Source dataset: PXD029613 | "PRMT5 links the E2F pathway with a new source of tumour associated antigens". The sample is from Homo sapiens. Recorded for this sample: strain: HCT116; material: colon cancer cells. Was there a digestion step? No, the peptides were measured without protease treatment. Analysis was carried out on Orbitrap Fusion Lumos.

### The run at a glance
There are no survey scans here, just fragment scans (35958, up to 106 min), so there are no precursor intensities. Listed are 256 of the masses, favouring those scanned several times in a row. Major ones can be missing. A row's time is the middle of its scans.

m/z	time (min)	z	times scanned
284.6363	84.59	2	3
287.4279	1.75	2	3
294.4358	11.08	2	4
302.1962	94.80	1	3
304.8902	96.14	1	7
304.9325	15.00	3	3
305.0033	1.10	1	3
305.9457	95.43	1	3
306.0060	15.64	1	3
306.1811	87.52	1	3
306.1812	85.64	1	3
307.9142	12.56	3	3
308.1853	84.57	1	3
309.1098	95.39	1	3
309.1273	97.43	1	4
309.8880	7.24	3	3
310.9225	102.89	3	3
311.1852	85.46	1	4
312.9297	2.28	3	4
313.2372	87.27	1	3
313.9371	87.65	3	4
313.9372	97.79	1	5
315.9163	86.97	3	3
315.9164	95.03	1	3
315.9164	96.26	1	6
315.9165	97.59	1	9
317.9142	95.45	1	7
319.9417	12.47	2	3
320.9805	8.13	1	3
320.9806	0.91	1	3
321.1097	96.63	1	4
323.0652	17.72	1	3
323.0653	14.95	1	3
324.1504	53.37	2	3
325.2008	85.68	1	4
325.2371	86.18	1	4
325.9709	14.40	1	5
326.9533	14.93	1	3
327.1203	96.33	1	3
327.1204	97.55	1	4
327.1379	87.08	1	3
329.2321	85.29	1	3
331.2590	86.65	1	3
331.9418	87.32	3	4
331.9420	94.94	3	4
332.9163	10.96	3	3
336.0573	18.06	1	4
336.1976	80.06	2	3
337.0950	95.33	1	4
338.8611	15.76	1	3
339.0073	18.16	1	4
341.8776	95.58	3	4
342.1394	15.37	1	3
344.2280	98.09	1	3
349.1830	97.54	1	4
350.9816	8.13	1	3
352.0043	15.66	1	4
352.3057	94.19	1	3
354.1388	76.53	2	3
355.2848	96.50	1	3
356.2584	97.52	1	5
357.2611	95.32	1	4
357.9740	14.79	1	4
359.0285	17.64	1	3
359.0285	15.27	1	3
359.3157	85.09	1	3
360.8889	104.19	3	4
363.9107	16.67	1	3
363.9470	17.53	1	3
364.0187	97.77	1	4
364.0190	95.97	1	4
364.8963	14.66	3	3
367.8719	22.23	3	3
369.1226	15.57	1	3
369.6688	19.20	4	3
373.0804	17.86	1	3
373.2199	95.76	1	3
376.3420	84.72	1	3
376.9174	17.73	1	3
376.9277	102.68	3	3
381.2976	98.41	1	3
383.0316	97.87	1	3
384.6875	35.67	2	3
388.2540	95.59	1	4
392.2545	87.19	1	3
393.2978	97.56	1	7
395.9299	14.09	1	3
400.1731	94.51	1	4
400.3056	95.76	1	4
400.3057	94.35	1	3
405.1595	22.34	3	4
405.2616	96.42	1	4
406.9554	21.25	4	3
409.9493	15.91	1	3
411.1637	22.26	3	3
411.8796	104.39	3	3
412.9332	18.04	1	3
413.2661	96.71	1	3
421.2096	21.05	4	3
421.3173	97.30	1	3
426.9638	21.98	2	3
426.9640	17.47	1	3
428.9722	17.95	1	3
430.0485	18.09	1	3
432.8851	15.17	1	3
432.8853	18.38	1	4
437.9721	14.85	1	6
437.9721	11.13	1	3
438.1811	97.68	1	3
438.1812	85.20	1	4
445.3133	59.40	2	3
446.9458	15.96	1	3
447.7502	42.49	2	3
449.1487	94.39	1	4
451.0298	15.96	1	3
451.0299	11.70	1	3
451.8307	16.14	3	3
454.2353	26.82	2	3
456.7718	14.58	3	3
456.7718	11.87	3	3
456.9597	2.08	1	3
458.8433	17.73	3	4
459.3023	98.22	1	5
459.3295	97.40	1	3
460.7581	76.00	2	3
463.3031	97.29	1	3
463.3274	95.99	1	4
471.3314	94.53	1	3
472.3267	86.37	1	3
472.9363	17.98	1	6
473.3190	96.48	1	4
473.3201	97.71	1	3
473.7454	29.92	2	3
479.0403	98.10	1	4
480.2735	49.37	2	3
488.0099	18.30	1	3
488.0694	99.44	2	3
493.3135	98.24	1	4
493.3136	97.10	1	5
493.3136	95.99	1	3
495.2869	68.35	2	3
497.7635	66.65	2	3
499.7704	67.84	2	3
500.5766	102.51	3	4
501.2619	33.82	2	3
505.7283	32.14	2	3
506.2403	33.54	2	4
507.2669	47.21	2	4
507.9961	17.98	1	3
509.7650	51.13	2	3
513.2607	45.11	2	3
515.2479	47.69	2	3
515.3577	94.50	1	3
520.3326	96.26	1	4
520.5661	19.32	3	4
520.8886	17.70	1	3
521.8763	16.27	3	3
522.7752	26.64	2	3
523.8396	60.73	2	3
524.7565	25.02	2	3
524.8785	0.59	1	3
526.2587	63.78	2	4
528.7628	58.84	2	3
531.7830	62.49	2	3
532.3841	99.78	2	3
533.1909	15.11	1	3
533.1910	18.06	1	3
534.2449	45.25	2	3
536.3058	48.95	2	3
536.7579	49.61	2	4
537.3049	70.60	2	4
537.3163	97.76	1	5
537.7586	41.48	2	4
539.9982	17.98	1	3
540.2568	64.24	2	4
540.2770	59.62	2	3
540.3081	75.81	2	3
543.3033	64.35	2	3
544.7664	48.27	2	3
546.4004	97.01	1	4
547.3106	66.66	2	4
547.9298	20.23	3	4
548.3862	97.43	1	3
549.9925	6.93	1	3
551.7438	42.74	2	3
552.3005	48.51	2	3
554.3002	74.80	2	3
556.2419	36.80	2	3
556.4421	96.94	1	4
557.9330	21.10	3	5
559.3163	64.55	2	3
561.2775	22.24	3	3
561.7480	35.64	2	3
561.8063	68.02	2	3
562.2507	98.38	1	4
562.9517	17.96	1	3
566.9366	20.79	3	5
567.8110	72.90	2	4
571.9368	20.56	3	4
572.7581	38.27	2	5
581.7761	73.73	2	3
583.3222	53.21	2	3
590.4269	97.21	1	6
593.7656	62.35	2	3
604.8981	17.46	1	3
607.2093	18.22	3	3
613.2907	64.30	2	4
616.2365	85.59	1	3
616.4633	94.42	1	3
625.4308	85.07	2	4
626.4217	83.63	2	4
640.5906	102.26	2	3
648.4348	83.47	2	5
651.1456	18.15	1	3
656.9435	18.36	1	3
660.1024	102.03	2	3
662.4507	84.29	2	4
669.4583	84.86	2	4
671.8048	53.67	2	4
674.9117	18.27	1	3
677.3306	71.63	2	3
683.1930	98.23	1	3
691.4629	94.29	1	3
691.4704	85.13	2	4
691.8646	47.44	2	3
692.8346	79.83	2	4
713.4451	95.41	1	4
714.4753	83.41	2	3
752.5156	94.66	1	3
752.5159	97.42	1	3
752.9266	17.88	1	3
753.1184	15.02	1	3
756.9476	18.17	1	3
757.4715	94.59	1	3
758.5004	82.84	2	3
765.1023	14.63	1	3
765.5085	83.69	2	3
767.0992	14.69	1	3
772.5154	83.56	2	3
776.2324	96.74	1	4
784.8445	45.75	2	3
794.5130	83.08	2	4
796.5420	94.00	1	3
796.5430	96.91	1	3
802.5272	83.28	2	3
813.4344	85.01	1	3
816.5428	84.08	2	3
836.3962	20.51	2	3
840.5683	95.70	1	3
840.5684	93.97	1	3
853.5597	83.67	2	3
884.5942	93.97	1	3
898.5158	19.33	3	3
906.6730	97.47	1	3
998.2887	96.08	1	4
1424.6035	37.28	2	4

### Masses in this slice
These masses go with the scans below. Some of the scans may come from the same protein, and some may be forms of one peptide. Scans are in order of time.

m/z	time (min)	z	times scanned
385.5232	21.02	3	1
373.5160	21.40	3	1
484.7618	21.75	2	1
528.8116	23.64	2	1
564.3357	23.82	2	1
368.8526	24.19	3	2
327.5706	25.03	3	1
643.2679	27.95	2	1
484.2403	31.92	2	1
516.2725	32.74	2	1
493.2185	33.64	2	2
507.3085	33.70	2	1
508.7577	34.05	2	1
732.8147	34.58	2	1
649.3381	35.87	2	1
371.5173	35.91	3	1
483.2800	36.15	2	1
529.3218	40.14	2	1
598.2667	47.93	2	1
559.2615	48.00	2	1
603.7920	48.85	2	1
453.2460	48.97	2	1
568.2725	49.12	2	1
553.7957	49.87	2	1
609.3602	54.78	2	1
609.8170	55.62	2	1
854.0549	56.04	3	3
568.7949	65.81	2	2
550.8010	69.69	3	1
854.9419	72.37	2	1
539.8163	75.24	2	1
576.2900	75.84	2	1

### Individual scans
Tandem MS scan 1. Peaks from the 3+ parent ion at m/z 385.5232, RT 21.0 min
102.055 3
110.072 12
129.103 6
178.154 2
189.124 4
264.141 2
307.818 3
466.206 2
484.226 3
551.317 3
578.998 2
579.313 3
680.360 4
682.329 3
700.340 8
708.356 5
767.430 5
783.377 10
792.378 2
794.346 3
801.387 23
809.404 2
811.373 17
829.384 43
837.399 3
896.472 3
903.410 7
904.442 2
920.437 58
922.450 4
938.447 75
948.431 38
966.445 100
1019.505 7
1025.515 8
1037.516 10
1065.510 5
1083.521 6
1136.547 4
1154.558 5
Rank 1: EEERREHVA
Estimated confidence: 0.99
Competing matches: none
Source protein: Septin-7 (SEPTIN7, Q16181)
Labelled peaks: 102.06: a1; 110.07: H immonium; 189.12: y2; 579.31: internal RREH; 682.33: b5-H2O; 700.34: b5; 767.43: y6; 801.39: a6; 811.37: b6-H2O; 829.38: b6; 896.47: y7; 938.45: a7; 948.43: b7-H2O; 966.45: b7; 1025.52: y8; 1037.52: a8; 1065.51: b8; 1154.56: precursor

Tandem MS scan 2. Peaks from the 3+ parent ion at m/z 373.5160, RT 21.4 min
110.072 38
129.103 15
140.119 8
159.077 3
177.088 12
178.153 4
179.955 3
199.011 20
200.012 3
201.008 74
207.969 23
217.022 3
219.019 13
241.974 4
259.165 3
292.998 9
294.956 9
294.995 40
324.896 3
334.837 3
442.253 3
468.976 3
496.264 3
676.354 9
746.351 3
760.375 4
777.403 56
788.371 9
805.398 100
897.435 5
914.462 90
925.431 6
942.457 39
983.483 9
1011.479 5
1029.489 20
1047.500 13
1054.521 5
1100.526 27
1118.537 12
Rank 1: RERAYEHSA
Estimated confidence: 0.99
Competing matches: none
Source protein: Msx2-interacting protein (SPEN, Q96T58)
Labelled peaks: 110.07: H immonium; 159.08: y2-H2O; 177.09: y2; 442.25: b3; 496.26: b4-NH3; 676.35: b5; 777.40: a6; 788.37: b6-NH3; 805.40: b6; 914.46: a7; 925.43: b7-NH3; 942.46: b7; 1011.48: b8-H2O; 1029.49: b8; 1118.54: precursor

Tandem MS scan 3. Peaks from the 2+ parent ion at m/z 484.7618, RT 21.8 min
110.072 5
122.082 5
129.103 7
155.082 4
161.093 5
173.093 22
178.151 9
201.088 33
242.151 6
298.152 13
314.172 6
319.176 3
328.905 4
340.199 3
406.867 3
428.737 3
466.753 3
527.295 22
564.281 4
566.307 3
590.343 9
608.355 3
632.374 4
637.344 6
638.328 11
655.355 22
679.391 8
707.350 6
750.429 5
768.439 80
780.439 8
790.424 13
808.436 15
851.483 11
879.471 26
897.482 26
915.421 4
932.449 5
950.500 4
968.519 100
Rank 1: AELQTKHAA
Estimated confidence: 0.99
Competing matches: none
Source protein: Pericentrin (PCNT, O95613)
Labelled peaks: 110.07: H immonium; 161.09: y2; 173.09: a2; 201.09: b2; 242.15: internal LQ; 298.15: y3; 314.17: b3; 319.18: y6-H2O 2+; 527.30: y5; 637.34: y6-H2O; 638.33: y6-NH3; 655.36: y6; 750.43: y7-H2O; 768.44: y7; 780.44: a7; 790.42: b7-H2O; 808.44: b7; 879.47: b8; 897.48: y8; 968.52: precursor

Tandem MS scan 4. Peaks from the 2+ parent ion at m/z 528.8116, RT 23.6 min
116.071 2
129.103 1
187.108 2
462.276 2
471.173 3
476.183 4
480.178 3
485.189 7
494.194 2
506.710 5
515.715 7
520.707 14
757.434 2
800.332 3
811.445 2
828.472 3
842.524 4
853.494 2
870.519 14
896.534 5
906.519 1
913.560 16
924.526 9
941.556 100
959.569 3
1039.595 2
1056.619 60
Rank 1: REKKTNLAP
Estimated confidence: 0.90
Competing matches: none
Source protein: Replication termination factor 2 (RTF2, Q9BY42)
Labelled peaks: 116.07: y1; 187.11: y2; 462.28: b8-H2O 2+; 757.43: b6; 842.52: a7; 853.49: b7-NH3; 870.52: b7; 913.56: a8; 924.53: b8-NH3; 941.56: b8; 1056.62: precursor

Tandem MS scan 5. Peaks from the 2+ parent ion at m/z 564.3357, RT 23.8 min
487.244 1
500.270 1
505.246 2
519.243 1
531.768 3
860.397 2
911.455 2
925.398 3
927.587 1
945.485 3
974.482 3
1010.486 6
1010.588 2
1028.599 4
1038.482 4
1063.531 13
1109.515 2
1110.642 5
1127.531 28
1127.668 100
Rank 1: AEQLRRQKV
Estimated confidence: 0.90
Competing matches: none
Source protein: Inner centromere protein (INCENP, Q9NQS7)
Labelled peaks: 927.59: y7; 1010.59: b8; 1127.67: precursor

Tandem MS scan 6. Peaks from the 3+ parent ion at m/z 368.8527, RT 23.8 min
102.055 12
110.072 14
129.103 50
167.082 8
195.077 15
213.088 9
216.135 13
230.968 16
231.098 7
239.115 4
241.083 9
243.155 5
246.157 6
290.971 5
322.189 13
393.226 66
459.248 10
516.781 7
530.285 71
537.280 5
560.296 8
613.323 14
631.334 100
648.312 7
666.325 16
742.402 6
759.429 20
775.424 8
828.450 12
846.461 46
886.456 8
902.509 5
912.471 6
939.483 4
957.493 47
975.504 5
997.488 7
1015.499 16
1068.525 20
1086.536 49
Rank 1: EESKTHFRA
Estimated confidence: 0.99
Competing matches: none
Source protein: 45 kDa calcium-binding protein (SDF4, Q9BRK5)
Labelled peaks: 102.06: a1; 110.07: H immonium; 216.14: internal SK; 231.10: a2; 239.12: internal TH; 241.08: b2-H2O; 246.16: y2; 393.23: y3; 530.29: y4; 613.32: y5-H2O; 631.33: y5; 742.40: y6-NH3; 759.43: y6; 828.45: y7-H2O; 846.46: y7; 957.49: y8-H2O; 975.50: y8; 997.49: b8-H2O; 1015.50: b8

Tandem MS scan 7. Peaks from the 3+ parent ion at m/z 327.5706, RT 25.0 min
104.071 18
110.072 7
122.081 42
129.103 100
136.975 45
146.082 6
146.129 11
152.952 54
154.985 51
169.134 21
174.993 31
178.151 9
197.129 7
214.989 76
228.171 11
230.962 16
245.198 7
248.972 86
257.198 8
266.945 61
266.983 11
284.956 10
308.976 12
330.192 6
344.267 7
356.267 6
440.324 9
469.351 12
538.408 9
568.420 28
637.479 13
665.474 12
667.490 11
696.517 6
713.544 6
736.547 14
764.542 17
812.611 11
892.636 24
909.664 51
Rank 1: APVKKLVVK-[Amidated]
Estimated confidence: 0.90
Competing matches: none
Source protein: Large ribosomal subunit protein eL22 (RPL22, P35268)
Labelled peaks: 129.10: y1-NH3; 146.13: y1; 228.17: y2-NH3; 245.20: y2; 344.27: y3; 356.27: internal VKK; 440.32: y4-NH3; 469.35: internal VKKL; 568.42: y5-NH3; 665.47: internal PVKKLV; 696.52: y6-NH3; 713.54: y6; 812.61: y7; 892.64: y8-NH3; 909.66: y8

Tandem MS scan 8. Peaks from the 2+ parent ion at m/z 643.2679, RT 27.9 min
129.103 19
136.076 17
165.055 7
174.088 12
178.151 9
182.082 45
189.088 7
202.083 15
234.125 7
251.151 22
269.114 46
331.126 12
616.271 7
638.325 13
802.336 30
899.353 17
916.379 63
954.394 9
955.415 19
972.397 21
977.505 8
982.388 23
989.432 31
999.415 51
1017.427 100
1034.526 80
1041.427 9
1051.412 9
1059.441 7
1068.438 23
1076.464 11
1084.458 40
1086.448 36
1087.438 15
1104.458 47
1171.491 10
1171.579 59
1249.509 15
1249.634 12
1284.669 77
Rank 1: NSEERGENTSY
Estimated confidence: 0.99
Competing matches: none
Source protein: Holliday junction recognition protein (HJURP, Q8NCD3)
Labelled peaks: 136.08: Y immonium; 174.09: a2; 182.08: y1; 189.09: internal TS; 202.08: b2; 269.11: y2; 331.13: b3; 616.27: b5; 802.34: b7; 899.35: b8-NH3; 916.38: b8; 955.42: y8; 989.43: a9; 999.42: b9-H2O; 1017.43: b9; 1076.46: a10; 1084.46: y9; 1086.45: b10-H2O; 1087.44: b10-NH3; 1104.46: b10; 1171.49: y10

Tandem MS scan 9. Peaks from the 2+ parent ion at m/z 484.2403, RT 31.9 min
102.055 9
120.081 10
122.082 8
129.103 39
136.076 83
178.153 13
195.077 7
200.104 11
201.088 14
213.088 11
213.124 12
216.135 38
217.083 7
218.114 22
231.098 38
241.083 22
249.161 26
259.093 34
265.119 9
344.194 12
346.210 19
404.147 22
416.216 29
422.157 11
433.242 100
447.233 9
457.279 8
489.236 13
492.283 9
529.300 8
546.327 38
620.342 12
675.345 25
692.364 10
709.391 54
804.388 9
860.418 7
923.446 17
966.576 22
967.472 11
Rank 1: EEYISKQA
Estimated confidence: 0.99
Competing matches: none
Source protein: U4/U6 small nuclear ribonucleoprotein Prp31 (PRPF31, Q8WWY3)
Labelled peaks: 102.06: a1; 136.08: Y immonium; 200.10: y2-H2O; 201.09: y2-NH3; 216.14: internal SK; 218.11: y2; 231.10: a2; 241.08: b2-H2O; 259.09: b2; 344.19: internal SKQ; 346.21: y3; 404.15: b3-H2O; 416.22: y4-NH3; 422.16: b3; 433.24: y4; 457.28: internal ISKQ; 492.28: internal YISK; 529.30: y5-NH3; 546.33: y5; 692.36: y6-NH3; 709.39: y6; 860.42: b7-H2O; 967.47: precursor

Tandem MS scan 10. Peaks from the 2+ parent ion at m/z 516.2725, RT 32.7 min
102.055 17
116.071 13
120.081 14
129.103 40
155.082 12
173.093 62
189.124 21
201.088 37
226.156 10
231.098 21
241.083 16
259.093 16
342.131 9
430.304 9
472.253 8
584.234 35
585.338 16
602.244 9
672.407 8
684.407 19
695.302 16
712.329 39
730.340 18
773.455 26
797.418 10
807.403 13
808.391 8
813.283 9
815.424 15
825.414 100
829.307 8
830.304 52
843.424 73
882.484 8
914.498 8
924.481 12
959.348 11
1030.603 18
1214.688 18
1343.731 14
Rank 1: EETNQKLVA
Estimated confidence: 0.99
Competing matches: none
Source protein: Cerebellar degeneration-related protein 2 (CDR2, Q01850)
Labelled peaks: 102.06: a1; 189.12: y2; 231.10: a2; 241.08: b2-H2O; 259.09: b2; 342.13: b3-H2O; 430.30: y4; 472.25: internal TNQK; 584.23: b5-H2O; 602.24: b5; 672.41: y6; 712.33: b6-H2O; 730.34: b6; 773.46: y7; 815.42: a7; 825.41: b7-H2O; 843.42: b7; 924.48: b8-H2O

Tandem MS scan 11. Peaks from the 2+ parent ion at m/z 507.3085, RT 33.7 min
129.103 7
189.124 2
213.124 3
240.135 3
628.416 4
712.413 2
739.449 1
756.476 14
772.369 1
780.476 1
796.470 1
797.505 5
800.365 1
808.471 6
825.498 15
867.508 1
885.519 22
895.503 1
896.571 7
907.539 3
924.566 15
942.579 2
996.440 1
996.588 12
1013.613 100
Rank 1: KEQGRLLVA
Estimated confidence: 0.99
Competing matches: none
Source protein: Isoleucine--tRNA ligase, cytoplasmic (IARS1, P41252)
Labelled peaks: 189.12: y2; 240.14: b2-H2O; 628.42: y6; 712.41: b6; 739.45: y7-NH3; 756.48: y7; 797.51: a7; 808.47: b7-NH3; 825.50: b7; 867.51: y8-H2O; 885.52: y8; 896.57: a8; 907.54: b8-NH3; 924.57: b8; 1013.61: precursor

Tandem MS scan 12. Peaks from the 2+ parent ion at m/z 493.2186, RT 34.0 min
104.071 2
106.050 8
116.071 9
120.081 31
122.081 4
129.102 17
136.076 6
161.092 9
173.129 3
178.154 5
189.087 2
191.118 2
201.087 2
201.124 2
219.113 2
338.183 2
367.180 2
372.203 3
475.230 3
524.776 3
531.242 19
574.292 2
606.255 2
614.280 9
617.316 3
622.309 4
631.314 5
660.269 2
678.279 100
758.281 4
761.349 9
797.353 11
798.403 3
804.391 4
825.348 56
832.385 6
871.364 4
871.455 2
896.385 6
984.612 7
Rank 1: KESDAM[Oxidation]FAA
Estimated confidence: 0.99
Competing matches: none
Source protein: Hepatocyte growth factor-regulated tyrosine kinase substrate (HGS, O14964)
Labelled peaks: 120.08: F immonium; 161.09: y2; 191.12: internal FA-CO; 219.11: internal FA; 531.24: b5; 614.28: b6-CH4SO; 660.27: b6-H2O; 678.28: b6; 761.35: b7-CH4SO; 797.35: a7; 825.35: b7; 832.39: b8-CH4SO; 896.39: b8

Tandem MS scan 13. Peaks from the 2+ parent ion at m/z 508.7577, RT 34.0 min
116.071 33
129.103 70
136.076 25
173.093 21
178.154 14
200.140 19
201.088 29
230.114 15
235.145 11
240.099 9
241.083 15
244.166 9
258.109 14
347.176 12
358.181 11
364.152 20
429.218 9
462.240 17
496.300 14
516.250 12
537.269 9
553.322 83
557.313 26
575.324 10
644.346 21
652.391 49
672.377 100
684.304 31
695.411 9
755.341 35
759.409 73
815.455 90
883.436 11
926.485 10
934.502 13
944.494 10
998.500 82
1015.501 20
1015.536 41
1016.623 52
Rank 1: QESPIM[Oxidation]AKP
Estimated confidence: 0.99
Competing matches: none
Source protein: ADP-ribosylation factor GTPase-activating protein 3 (ARFGAP3, Q9NP61)
Labelled peaks: 116.07: y1; 230.11: a2; 240.10: b2-H2O; 241.08: b2-NH3; 244.17: y2; 258.11: b2; 347.18: internal M[Oxidation]AK; 358.18: internal PIM[Oxidation]; 429.22: internal PIM[Oxidation]A; 462.24: y4; 537.27: b5-H2O; 557.31: internal PIM[Oxidation]AK; 575.32: y5; 672.38: y6; 684.30: b6-H2O; 695.41: y7-CH4SO; 755.34: b7-H2O; 759.41: y7; 883.44: b8-H2O

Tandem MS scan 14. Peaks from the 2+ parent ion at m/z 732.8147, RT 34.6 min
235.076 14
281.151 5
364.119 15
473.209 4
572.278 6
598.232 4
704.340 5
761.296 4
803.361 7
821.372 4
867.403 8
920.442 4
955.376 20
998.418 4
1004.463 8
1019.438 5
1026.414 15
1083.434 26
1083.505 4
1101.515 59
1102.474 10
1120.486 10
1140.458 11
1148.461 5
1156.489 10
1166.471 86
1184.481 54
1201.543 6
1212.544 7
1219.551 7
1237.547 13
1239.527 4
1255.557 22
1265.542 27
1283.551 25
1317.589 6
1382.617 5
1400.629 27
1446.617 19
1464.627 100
Rank 1: M[Oxidation]SEPHYGHAGTVY
Estimated confidence: 0.99
Competing matches: none
Source protein: Kelch-like protein 9 (KLHL9, Q9P2J3) (or a close relative)
Labelled peaks: 235.08: b2; 281.15: y2; 364.12: b3; 598.23: b5; 704.34: y7; 761.30: b6; 867.40: y8; 955.38: b8; 998.42: a9; 1004.46: y9; 1019.44: b10-CH4SO; 1026.41: b9; 1083.43: b10; 1083.51: y10-H2O; 1101.52: y10; 1120.49: b11-CH4SO; 1156.49: a11; 1166.47: b11-H2O; 1184.48: b11; 1212.54: y11-H2O; 1219.55: b12-CH4SO; 1255.56: a12; 1265.54: b12-H2O; 1283.55: b12; 1317.59: y12; 1464.63: precursor

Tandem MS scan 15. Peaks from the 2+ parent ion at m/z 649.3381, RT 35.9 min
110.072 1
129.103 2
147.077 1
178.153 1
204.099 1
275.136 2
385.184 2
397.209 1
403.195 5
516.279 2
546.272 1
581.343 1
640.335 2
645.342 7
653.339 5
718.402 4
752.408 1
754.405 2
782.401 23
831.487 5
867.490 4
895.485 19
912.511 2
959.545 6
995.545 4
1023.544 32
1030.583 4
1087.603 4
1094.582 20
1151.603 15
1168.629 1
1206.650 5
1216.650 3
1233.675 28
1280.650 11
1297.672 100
Rank 1: M[Oxidation]REIVHIQAGQ
Estimated confidence: 0.50
Competing matches: M[Oxidation]REIVHLQAGQ (prob. 0.50)
Source protein: Tubulin beta chain (TUBB, P07437) (or a close relative)
Labelled peaks (first sequence): 110.07: H immonium; 147.08: y1; 204.10: y2; 275.14: y3; 385.18: y4-H2O; 403.20: y4; 516.28: y5; 546.27: b4; 581.34: b5-CH4SO; 640.34: precursor-H2O 2+; 645.34: b5; 653.34: y6; 718.40: b6-CH4SO; 752.41: y7; 754.41: a6; 782.40: b6; 831.49: b7-CH4SO; 867.49: a7; 895.49: b7; 959.55: b8-CH4SO; 995.55: a8; 1023.54: b8; 1030.58: b9-CH4SO; 1087.60: b10-CH4SO; 1094.58: b9; 1151.60: b10; 1297.67: precursor

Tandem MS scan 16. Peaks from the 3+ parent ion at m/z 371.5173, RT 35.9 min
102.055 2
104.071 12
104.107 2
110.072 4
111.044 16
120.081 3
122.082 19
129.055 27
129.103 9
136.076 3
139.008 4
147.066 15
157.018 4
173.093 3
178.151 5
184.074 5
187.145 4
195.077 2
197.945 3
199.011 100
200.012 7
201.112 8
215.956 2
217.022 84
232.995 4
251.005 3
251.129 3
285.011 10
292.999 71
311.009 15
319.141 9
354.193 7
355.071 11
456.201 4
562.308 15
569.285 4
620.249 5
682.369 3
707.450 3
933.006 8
Rank 1: EEATIIHHY
Estimated confidence: 0.90
Competing matches: none
Source protein: Beta-1,3-glucosyltransferase (B3GLCT, Q6Y288)
Labelled peaks: 102.06: a1; 110.07: H immonium; 136.08: Y immonium; 319.14: y2; 456.20: y3; 569.29: y4; 682.37: y5

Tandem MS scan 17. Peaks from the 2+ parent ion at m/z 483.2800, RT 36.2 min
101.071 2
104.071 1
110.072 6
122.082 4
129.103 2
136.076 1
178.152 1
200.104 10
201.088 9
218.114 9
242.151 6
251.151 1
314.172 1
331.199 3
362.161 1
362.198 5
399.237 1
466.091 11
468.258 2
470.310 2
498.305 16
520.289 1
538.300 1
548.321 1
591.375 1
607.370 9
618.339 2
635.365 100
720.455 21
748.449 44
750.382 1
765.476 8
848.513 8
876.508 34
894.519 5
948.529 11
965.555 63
Rank 1: REIVHIQA
Estimated confidence: 0.50
Competing matches: REIVHLQA (prob. 0.50)
Source protein: Tubulin beta chain (TUBB, P07437) (or a close relative)
Labelled peaks (first sequence): 101.07: Q immonium; 110.07: H immonium; 200.10: y2-H2O; 201.09: y2-NH3; 218.11: y2; 242.15: internal IQ; 251.15: internal HI; 314.17: y3-NH3; 331.20: y3; 399.24: b3; 468.26: y4; 470.31: a4; 498.31: b4; 607.37: a5; 618.34: b5-NH3; 635.37: b5; 720.46: a6; 748.45: b6; 848.51: a7; 876.51: b7; 965.56: precursor

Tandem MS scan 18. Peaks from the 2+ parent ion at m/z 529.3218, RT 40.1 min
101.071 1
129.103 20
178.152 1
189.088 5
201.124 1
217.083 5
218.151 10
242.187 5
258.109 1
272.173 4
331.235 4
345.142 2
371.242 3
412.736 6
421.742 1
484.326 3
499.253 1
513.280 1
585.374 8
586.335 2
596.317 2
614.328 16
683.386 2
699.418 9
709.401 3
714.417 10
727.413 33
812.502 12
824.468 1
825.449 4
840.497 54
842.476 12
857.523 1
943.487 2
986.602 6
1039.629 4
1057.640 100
Rank 1: REINTILKA
Estimated confidence: 0.90
Competing matches: none
Source protein: Cyclin-dependent kinase 11A (CDK11A, Q9UQ88) (or a close relative)
Labelled peaks: 201.12: y2-NH3; 218.15: y2; 331.24: y3; 371.24: a3; 513.28: b4; 586.34: a5; 596.32: b5-H2O; 614.33: b5; 699.42: a6; 709.40: b6-H2O; 727.41: b6; 812.50: a7; 840.50: b7; 1057.64: precursor
Likely co-fragmented peptide: SEQETLVRP, 2+, precursor 529.78. Ions: 217.08: b2; 272.17: y2; 345.14: b3; 484.33: y4; 585.37: y5; 714.42: y6; 842.48: y7; 943.49: b8

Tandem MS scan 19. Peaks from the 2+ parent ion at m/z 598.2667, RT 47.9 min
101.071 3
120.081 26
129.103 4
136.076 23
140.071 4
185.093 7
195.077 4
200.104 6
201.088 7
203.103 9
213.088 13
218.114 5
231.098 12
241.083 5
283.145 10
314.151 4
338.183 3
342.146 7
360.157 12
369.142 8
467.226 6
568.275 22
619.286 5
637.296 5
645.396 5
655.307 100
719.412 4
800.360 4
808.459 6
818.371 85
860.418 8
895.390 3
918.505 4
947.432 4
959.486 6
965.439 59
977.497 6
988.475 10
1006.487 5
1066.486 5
Rank 1: ETFYSTERY
Estimated confidence: 0.99
Competing matches: none
Source protein: Kelch-like protein 15 (KLHL15, Q96M94)
Labelled peaks: 120.08: F immonium; 136.08: Y immonium; 203.10: a2; 213.09: b2-H2O; 231.10: b2; 338.18: y2; 360.16: b3-H2O; 467.23: y3; 568.28: y4; 637.30: y5-H2O; 655.31: y5; 800.36: y6-H2O; 818.37: y6; 947.43: y7-H2O; 965.44: y7; 1066.49: y8

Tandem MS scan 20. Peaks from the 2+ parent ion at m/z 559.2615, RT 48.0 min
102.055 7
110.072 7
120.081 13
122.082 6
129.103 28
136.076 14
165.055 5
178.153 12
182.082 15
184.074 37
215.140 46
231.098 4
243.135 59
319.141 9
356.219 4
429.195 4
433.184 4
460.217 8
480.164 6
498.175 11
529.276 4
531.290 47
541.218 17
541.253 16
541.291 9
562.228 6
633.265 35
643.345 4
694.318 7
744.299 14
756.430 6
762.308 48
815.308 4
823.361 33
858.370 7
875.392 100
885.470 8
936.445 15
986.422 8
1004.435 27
Rank 1: LEIEAENHY
Estimated confidence: 0.99
Competing matches: none
Source protein: Large ribosomal subunit protein mL63 (MRPL57, Q9BQC6)
Labelled peaks: 102.06: E immonium; 110.07: H immonium; 136.08: Y immonium; 182.08: y1; 215.14: a2; 243.14: b2; 319.14: y2; 356.22: b3; 429.20: y7-H2O 2+; 433.18: y3; 460.22: b8-NH3 2+; 562.23: y4; 633.27: y5; 744.30: y6-H2O; 762.31: y6; 858.37: y7-NH3; 875.39: y7; 936.45: b8; 986.42: y8-H2O; 1004.44: y8

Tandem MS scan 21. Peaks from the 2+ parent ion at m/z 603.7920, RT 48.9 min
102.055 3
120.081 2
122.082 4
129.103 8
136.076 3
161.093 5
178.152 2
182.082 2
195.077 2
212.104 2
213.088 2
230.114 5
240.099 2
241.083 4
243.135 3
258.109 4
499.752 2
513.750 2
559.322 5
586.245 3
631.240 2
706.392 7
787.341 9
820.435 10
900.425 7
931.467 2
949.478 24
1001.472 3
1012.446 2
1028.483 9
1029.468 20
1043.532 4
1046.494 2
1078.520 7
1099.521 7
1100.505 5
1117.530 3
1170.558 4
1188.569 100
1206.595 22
Rank 1: QEENFRLEAA
Estimated confidence: 0.99
Competing matches: none
Source protein: Protein Hook homolog 1 (HOOK1, Q9UJC3)
Labelled peaks: 102.06: E immonium; 120.08: F immonium; 161.09: y2; 230.11: a2; 240.10: b2-H2O; 241.08: b2-NH3; 243.14: internal LE; 258.11: b2; 559.32: y5; 631.24: b5-NH3; 706.39: y6; 787.34: b6-NH3; 820.44: y7; 900.43: b7-NH3; 931.47: y8-H2O; 949.48: y8; 1028.48: b8-H2O; 1029.47: b8-NH3; 1046.49: b8; 1078.52: y9; 1099.52: b9-H2O; 1100.51: b9-NH3; 1117.53: b9

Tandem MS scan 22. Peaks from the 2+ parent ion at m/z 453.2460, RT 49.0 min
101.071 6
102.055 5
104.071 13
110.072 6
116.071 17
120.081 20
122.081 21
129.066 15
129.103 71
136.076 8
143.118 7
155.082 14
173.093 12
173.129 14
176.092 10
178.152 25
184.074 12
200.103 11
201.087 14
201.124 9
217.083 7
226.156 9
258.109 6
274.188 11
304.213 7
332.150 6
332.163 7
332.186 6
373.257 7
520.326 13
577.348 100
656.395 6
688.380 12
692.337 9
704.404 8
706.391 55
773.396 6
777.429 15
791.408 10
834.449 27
Rank 1: AGAEGFVRV
Estimated confidence: 0.99
Competing matches: none
Source protein: Protein HTATIP2 (HTATIP2, Q9BUP3)
Labelled peaks: 101.07: a2; 102.06: E immonium; 120.08: F immonium; 129.07: b2; 173.09: internal AE-CO; 200.10: b3; 201.09: internal AE; 258.11: internal GAE; 274.19: y2; 373.26: y3; 520.33: y4; 577.35: y5; 688.38: y6-H2O; 706.39: y6; 777.43: y7; 834.45: y8

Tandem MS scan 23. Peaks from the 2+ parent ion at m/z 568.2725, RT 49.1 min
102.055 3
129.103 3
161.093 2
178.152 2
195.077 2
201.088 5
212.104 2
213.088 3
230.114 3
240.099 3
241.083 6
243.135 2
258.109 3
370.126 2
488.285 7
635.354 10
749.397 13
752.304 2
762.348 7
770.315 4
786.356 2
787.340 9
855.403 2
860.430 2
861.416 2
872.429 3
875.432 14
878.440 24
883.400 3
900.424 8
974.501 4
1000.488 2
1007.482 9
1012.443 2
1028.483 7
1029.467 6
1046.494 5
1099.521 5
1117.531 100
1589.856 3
Against scan 21, this peptide measures about 71.04 Da lighter. Recurring here: that scan's b2 and b8. Moved by the same mass: scan 21's y5 to 488.29 (y4 here), y6 to 635.35 (y5 here), y7 to 749.40 (y6 here), y8 to 878.44 (y7 here), y9 to 1007.48 (y8 here).
Rank 1: QEENFRLEA
Estimated confidence: 0.99
Competing matches: none
Source protein: Protein Hook homolog 1 (HOOK1, Q9UJC3)
Labelled peaks: 102.06: E immonium; 201.09: y2-H2O; 230.11: a2; 240.10: b2-H2O; 241.08: b2-NH3; 243.14: internal LE; 258.11: b2; 370.13: b3-NH3; 488.29: y4; 635.35: y5; 749.40: y6; 786.36: b6-H2O; 787.34: b6-NH3; 860.43: y7-H2O; 861.42: y7-NH3; 878.44: y7; 900.42: b7-NH3; 1007.48: y8; 1028.48: b8-H2O; 1029.47: b8-NH3; 1046.49: b8

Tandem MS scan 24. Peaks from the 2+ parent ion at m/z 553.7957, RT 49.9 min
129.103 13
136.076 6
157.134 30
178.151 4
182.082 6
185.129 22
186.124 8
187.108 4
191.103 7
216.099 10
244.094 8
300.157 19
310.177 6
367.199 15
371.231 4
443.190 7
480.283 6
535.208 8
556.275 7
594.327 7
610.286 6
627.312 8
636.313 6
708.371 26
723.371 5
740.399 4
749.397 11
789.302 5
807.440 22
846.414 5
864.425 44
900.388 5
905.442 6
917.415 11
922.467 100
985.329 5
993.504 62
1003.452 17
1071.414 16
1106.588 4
Rank 1: LADVNNIGKY
Estimated confidence: 0.99
Competing matches: none
Source protein: Cytosol aminopeptidase (LAP3, P28838)
Labelled peaks: 136.08: Y immonium; 157.13: a2; 182.08: y1; 185.13: b2; 186.12: internal GK; 300.16: b3; 310.18: y2; 367.20: y3; 443.19: internal DVNN; 480.28: y4; 594.33: y5; 610.29: b6-NH3; 627.31: b6; 708.37: y6; 723.37: b7-NH3; 740.40: b7; 807.44: y7; 905.44: y8-NH3; 922.47: y8; 993.50: y9; 1106.59: precursor

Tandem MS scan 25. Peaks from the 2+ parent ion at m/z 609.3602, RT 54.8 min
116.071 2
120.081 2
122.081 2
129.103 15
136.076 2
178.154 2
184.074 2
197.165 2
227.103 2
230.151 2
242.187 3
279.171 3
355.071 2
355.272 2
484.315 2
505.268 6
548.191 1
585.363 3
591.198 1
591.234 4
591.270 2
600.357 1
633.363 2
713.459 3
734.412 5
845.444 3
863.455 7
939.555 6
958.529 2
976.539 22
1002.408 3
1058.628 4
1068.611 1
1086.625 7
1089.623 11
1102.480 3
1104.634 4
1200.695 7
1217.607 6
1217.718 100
Rank 1: KLLETKPEFL
Estimated confidence: 0.99
Competing matches: none
Source protein: Rho GTPase-activating protein 35 (ARHGAP35, Q9NRY4)
Labelled peaks: 120.08: F immonium; 242.19: b2; 279.17: y2; 355.27: b3; 484.32: b4; 505.27: y4; 585.36: b5; 600.36: precursor-H2O 2+; 633.36: y5; 713.46: b6; 734.41: y6; 845.44: y7-H2O; 863.46: y7; 939.56: b8; 958.53: y8-H2O; 976.54: y8; 1058.63: a9; 1068.61: b9-H2O; 1086.63: b9; 1089.62: y9; 1217.72: precursor

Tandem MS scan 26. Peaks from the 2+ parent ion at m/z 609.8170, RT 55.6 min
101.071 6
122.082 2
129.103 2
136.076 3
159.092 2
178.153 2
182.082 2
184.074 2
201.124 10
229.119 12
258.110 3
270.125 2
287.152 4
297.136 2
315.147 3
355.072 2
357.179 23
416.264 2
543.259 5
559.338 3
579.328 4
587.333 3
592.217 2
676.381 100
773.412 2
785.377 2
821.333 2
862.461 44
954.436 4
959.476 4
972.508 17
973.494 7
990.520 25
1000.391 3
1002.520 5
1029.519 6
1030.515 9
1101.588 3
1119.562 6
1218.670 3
Rank 1: VEQWPYRAVA
Estimated confidence: 0.99
Competing matches: none
Source protein: T-complex protein 1 subunit gamma (CCT3, P49368)
Labelled peaks: 101.07: Q immonium; 136.08: Y immonium; 159.09: W immonium; 201.12: a2; 229.12: b2; 258.11: internal EQ; 287.15: internal QW-CO; 315.15: internal QW; 357.18: b3; 416.26: y4; 543.26: b4; 579.33: y5; 587.33: internal PYRAV; 676.38: y6; 862.46: y7; 959.48: b7; 973.49: y8-NH3; 990.52: y8; 1002.52: a8; 1030.52: b8; 1119.56: y9

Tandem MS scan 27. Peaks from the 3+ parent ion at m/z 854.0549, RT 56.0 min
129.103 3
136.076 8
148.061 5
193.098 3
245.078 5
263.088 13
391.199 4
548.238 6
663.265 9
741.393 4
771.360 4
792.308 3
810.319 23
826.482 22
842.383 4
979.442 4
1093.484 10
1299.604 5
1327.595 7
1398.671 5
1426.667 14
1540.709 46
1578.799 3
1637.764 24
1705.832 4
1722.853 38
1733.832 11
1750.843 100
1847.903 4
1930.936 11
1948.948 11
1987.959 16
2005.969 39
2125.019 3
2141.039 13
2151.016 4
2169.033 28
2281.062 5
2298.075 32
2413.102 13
Rank 1: GDGNHTLFHNPHVNPLPTGYEDE
Estimated confidence: 0.99
Competing matches: none
Source protein: Cytochrome c oxidase subunit 6A1, mitochondrial (COX6A1, P12074)
Labelled peaks: 136.08: Y immonium; 148.06: y1; 245.08: y2-H2O; 263.09: y2; 548.24: internal PTGYE; 663.27: internal PTGYED; 792.31: y7-H2O; 810.32: y7; 842.38: b8; 979.44: b9; 1093.48: b10; 1299.60: a12; 1327.60: b12; 1398.67: a13; 1426.67: b13; 1540.71: b14; 1637.76: b15; 1722.85: a16; 1733.83: b16-NH3; 1750.84: b16; 1847.90: b17; 1930.94: b18-H2O; 1948.95: b18; 1987.96: b19-H2O; 2005.97: b19; 2141.04: a20; 2151.02: b20-H2O; 2169.03: b20; 2281.06: b21-NH3; 2298.08: b21; 2413.10: b22

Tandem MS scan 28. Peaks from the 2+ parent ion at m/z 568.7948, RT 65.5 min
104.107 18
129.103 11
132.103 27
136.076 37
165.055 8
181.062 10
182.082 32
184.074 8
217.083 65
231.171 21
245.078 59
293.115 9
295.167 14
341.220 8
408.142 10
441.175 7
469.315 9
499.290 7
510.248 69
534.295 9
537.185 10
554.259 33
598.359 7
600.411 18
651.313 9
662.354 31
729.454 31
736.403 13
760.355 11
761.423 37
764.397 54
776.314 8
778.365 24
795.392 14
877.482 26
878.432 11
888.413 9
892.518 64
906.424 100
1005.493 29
Rank 1: DEYEKLQVL
Estimated confidence: 0.99
Competing matches: none
Source protein: Cytoplasmic dynein 1 heavy chain 1 (DYNC1H1, Q14204)
Labelled peaks: 132.10: y1; 136.08: Y immonium; 217.08: a2; 231.17: y2; 245.08: b2; 293.12: internal EY; 341.22: y3-H2O; 408.14: b3; 469.32: internal KLQV; 499.29: internal EKLQ; 534.30: internal YEKL; 537.19: b4; 600.41: y5; 729.45: y6; 760.36: b6-H2O; 778.37: b6; 878.43: a7; 888.41: b7-H2O; 892.52: y7; 906.42: b7; 1005.49: b8

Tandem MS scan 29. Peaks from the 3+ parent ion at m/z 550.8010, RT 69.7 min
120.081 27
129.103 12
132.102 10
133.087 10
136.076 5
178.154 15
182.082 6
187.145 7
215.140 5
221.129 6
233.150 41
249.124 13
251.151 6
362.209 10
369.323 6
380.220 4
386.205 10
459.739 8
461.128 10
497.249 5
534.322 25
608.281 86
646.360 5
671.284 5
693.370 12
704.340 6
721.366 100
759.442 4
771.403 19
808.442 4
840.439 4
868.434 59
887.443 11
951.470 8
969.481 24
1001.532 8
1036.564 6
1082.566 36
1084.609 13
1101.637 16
Rank 1: no peptide assigned
Part of the spectrum fits: HLDNQIFTI, 2+, precursor 550.79. Ions: 132.10: y1; 233.15: y2; 251.15: b2; 380.22: y3; 608.28: b5; 721.37: b6; 868.43: b7; 969.48: b8

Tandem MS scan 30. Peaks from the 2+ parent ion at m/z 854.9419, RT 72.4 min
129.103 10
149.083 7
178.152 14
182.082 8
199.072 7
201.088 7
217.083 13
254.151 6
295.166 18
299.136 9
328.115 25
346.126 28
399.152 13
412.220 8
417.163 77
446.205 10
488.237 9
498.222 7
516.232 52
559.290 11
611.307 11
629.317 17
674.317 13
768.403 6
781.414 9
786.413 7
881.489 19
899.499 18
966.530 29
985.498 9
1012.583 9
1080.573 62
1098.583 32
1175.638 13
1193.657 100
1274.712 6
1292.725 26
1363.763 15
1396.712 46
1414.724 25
Rank 1: DTEAVLNGKGLGTGTLY
Estimated confidence: 0.99
Competing matches: none
Source protein: Methylosome subunit pICln (CLNS1A, P54105)
Labelled peaks: 182.08: y1; 199.07: b2-H2O; 201.09: internal EA; 217.08: b2; 295.17: y2; 328.12: b3-H2O; 346.13: b3; 399.15: b4-H2O; 417.16: b4; 488.24: a5; 498.22: b5-H2O; 516.23: b5; 611.31: y6; 629.32: b6; 781.41: y8; 966.53: y10; 985.50: b10; 1080.57: y11; 1098.58: b11; 1175.64: y12-H2O; 1193.66: y12; 1274.71: y13-H2O; 1292.73: y13; 1363.76: y14; 1396.71: b15-H2O; 1414.72: b15

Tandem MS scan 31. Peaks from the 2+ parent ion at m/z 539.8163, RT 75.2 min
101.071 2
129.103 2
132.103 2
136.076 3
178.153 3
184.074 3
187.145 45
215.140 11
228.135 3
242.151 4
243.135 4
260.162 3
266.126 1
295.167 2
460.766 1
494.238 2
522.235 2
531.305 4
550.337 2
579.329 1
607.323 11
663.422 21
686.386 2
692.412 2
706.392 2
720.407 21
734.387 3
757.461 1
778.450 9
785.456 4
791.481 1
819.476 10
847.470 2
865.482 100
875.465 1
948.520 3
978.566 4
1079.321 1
Rank 1: HQIDLIVQL
Estimated confidence: 0.98
Competing matches: none
Source protein: Cyclin-dependent kinase 10 (CDK10, Q15131)
Labelled peaks: 101.07: Q immonium; 132.10: y1; 242.15: y2-H2O; 243.14: y2-NH3; 260.16: y2; 266.13: b2; 494.24: b4; 531.31: precursor-NH3 2+; 579.33: a5; 607.32: b5; 692.41: a6; 720.41: b6; 791.48: a7; 819.48: b7
Likely co-fragmented peptide: TLSDLRVYL, 2+, precursor 540.31. Ions: 215.14: b2; 295.17: y2; 550.34: y4; 663.42: y5; 686.39: b6; 778.45: y6; 785.46: b7; 865.48: y7; 948.52: b8; 978.57: y8

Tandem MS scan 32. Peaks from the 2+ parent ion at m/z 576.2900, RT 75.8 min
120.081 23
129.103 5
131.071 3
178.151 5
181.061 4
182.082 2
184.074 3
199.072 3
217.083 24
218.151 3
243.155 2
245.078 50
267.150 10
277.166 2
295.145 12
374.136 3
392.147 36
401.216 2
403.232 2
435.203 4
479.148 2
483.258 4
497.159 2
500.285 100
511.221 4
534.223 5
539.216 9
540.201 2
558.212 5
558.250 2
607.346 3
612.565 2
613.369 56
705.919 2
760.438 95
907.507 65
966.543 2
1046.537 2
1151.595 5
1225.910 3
Rank 1: DEFFIPREV
Estimated confidence: 0.99
Competing matches: none
Source protein: Protein archease (ZBTB8OS, Q8IWT0)
Labelled peaks: 120.08: F immonium; 217.08: a2; 245.08: b2; 267.15: internal FF-CO; 295.15: internal FF; 374.14: b3-H2O; 392.15: b3; 403.23: y3; 483.26: y4-NH3; 500.29: y4; 511.22: a4; 539.22: b4; 613.37: y5; 760.44: y6; 907.51: y7

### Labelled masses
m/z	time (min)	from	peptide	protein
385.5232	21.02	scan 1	EEERREHVA	SEPTIN7
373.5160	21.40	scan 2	RERAYEHSA	SPEN
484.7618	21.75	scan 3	AELQTKHAA	PCNT
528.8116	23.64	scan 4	REKKTNLAP	RTF2
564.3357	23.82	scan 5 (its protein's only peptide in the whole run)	AEQLRRQKV	INCENP (rests on one peptide)
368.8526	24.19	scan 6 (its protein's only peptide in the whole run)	EESKTHFRA	SDF4 (rests on one peptide)
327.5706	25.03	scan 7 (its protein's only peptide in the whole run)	APVKKLVVK-[Amidated]	RPL22 (rests on one peptide)
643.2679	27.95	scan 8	NSEERGENTSY	HJURP
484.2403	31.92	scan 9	EEYISKQA	PRPF31
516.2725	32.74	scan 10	EETNQKLVA	CDR2
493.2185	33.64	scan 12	KESDAM[Oxidation]FAA	HGS
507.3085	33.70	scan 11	KEQGRLLVA	IARS1
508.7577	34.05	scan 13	QESPIM[Oxidation]AKP	ARFGAP3
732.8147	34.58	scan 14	M[Oxidation]SEPHYGHAGTVY	KLHL9 (or a close relative)
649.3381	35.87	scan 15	M[Oxidation]REIVHIQAGQ (I or L uncertain)	TUBB (or a close relative)
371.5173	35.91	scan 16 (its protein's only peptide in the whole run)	EEATIIHHY	B3GLCT (rests on one peptide)
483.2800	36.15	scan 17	REIVHIQA (I or L uncertain)	TUBB (or a close relative)
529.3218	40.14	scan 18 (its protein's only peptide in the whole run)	REINTILKA	CDK11A (or a close relative) (rests on one peptide)
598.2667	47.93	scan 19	ETFYSTERY	KLHL15
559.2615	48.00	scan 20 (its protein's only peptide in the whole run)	LEIEAENHY	MRPL57 (rests on one peptide)
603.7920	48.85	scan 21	QEENFRLEAA	HOOK1
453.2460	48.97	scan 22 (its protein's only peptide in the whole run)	AGAEGFVRV	HTATIP2 (rests on one peptide)
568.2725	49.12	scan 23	QEENFRLEA	HOOK1
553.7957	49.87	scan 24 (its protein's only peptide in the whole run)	LADVNNIGKY	LAP3 (rests on one peptide)
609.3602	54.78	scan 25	KLLETKPEFL	ARHGAP35
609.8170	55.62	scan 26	VEQWPYRAVA	CCT3
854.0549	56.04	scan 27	GDGNHTLFHNPHVNPLPTGYEDE	COX6A1
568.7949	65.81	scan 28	DEYEKLQVL	DYNC1H1
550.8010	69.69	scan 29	unknown	-
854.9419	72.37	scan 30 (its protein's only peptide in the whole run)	DTEAVLNGKGLGTGTLY	CLNS1A (rests on one peptide)
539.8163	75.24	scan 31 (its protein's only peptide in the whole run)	HQIDLIVQL	CDK10 (rests on one peptide)
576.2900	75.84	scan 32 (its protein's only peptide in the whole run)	DEFFIPREV	ZBTB8OS (rests on one peptide)

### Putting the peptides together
- Scans 15 and 17: 2 peptides of Tubulin beta chain (TUBB, P07437). These scans cover residues 1-11 of its 444 residues. Each could also come from a close relative.
- Scans 21 and 23: 2 peptides of Protein Hook homolog 1 (HOOK1, Q9UJC3). These scans cover residues 258-267 of its 728 residues.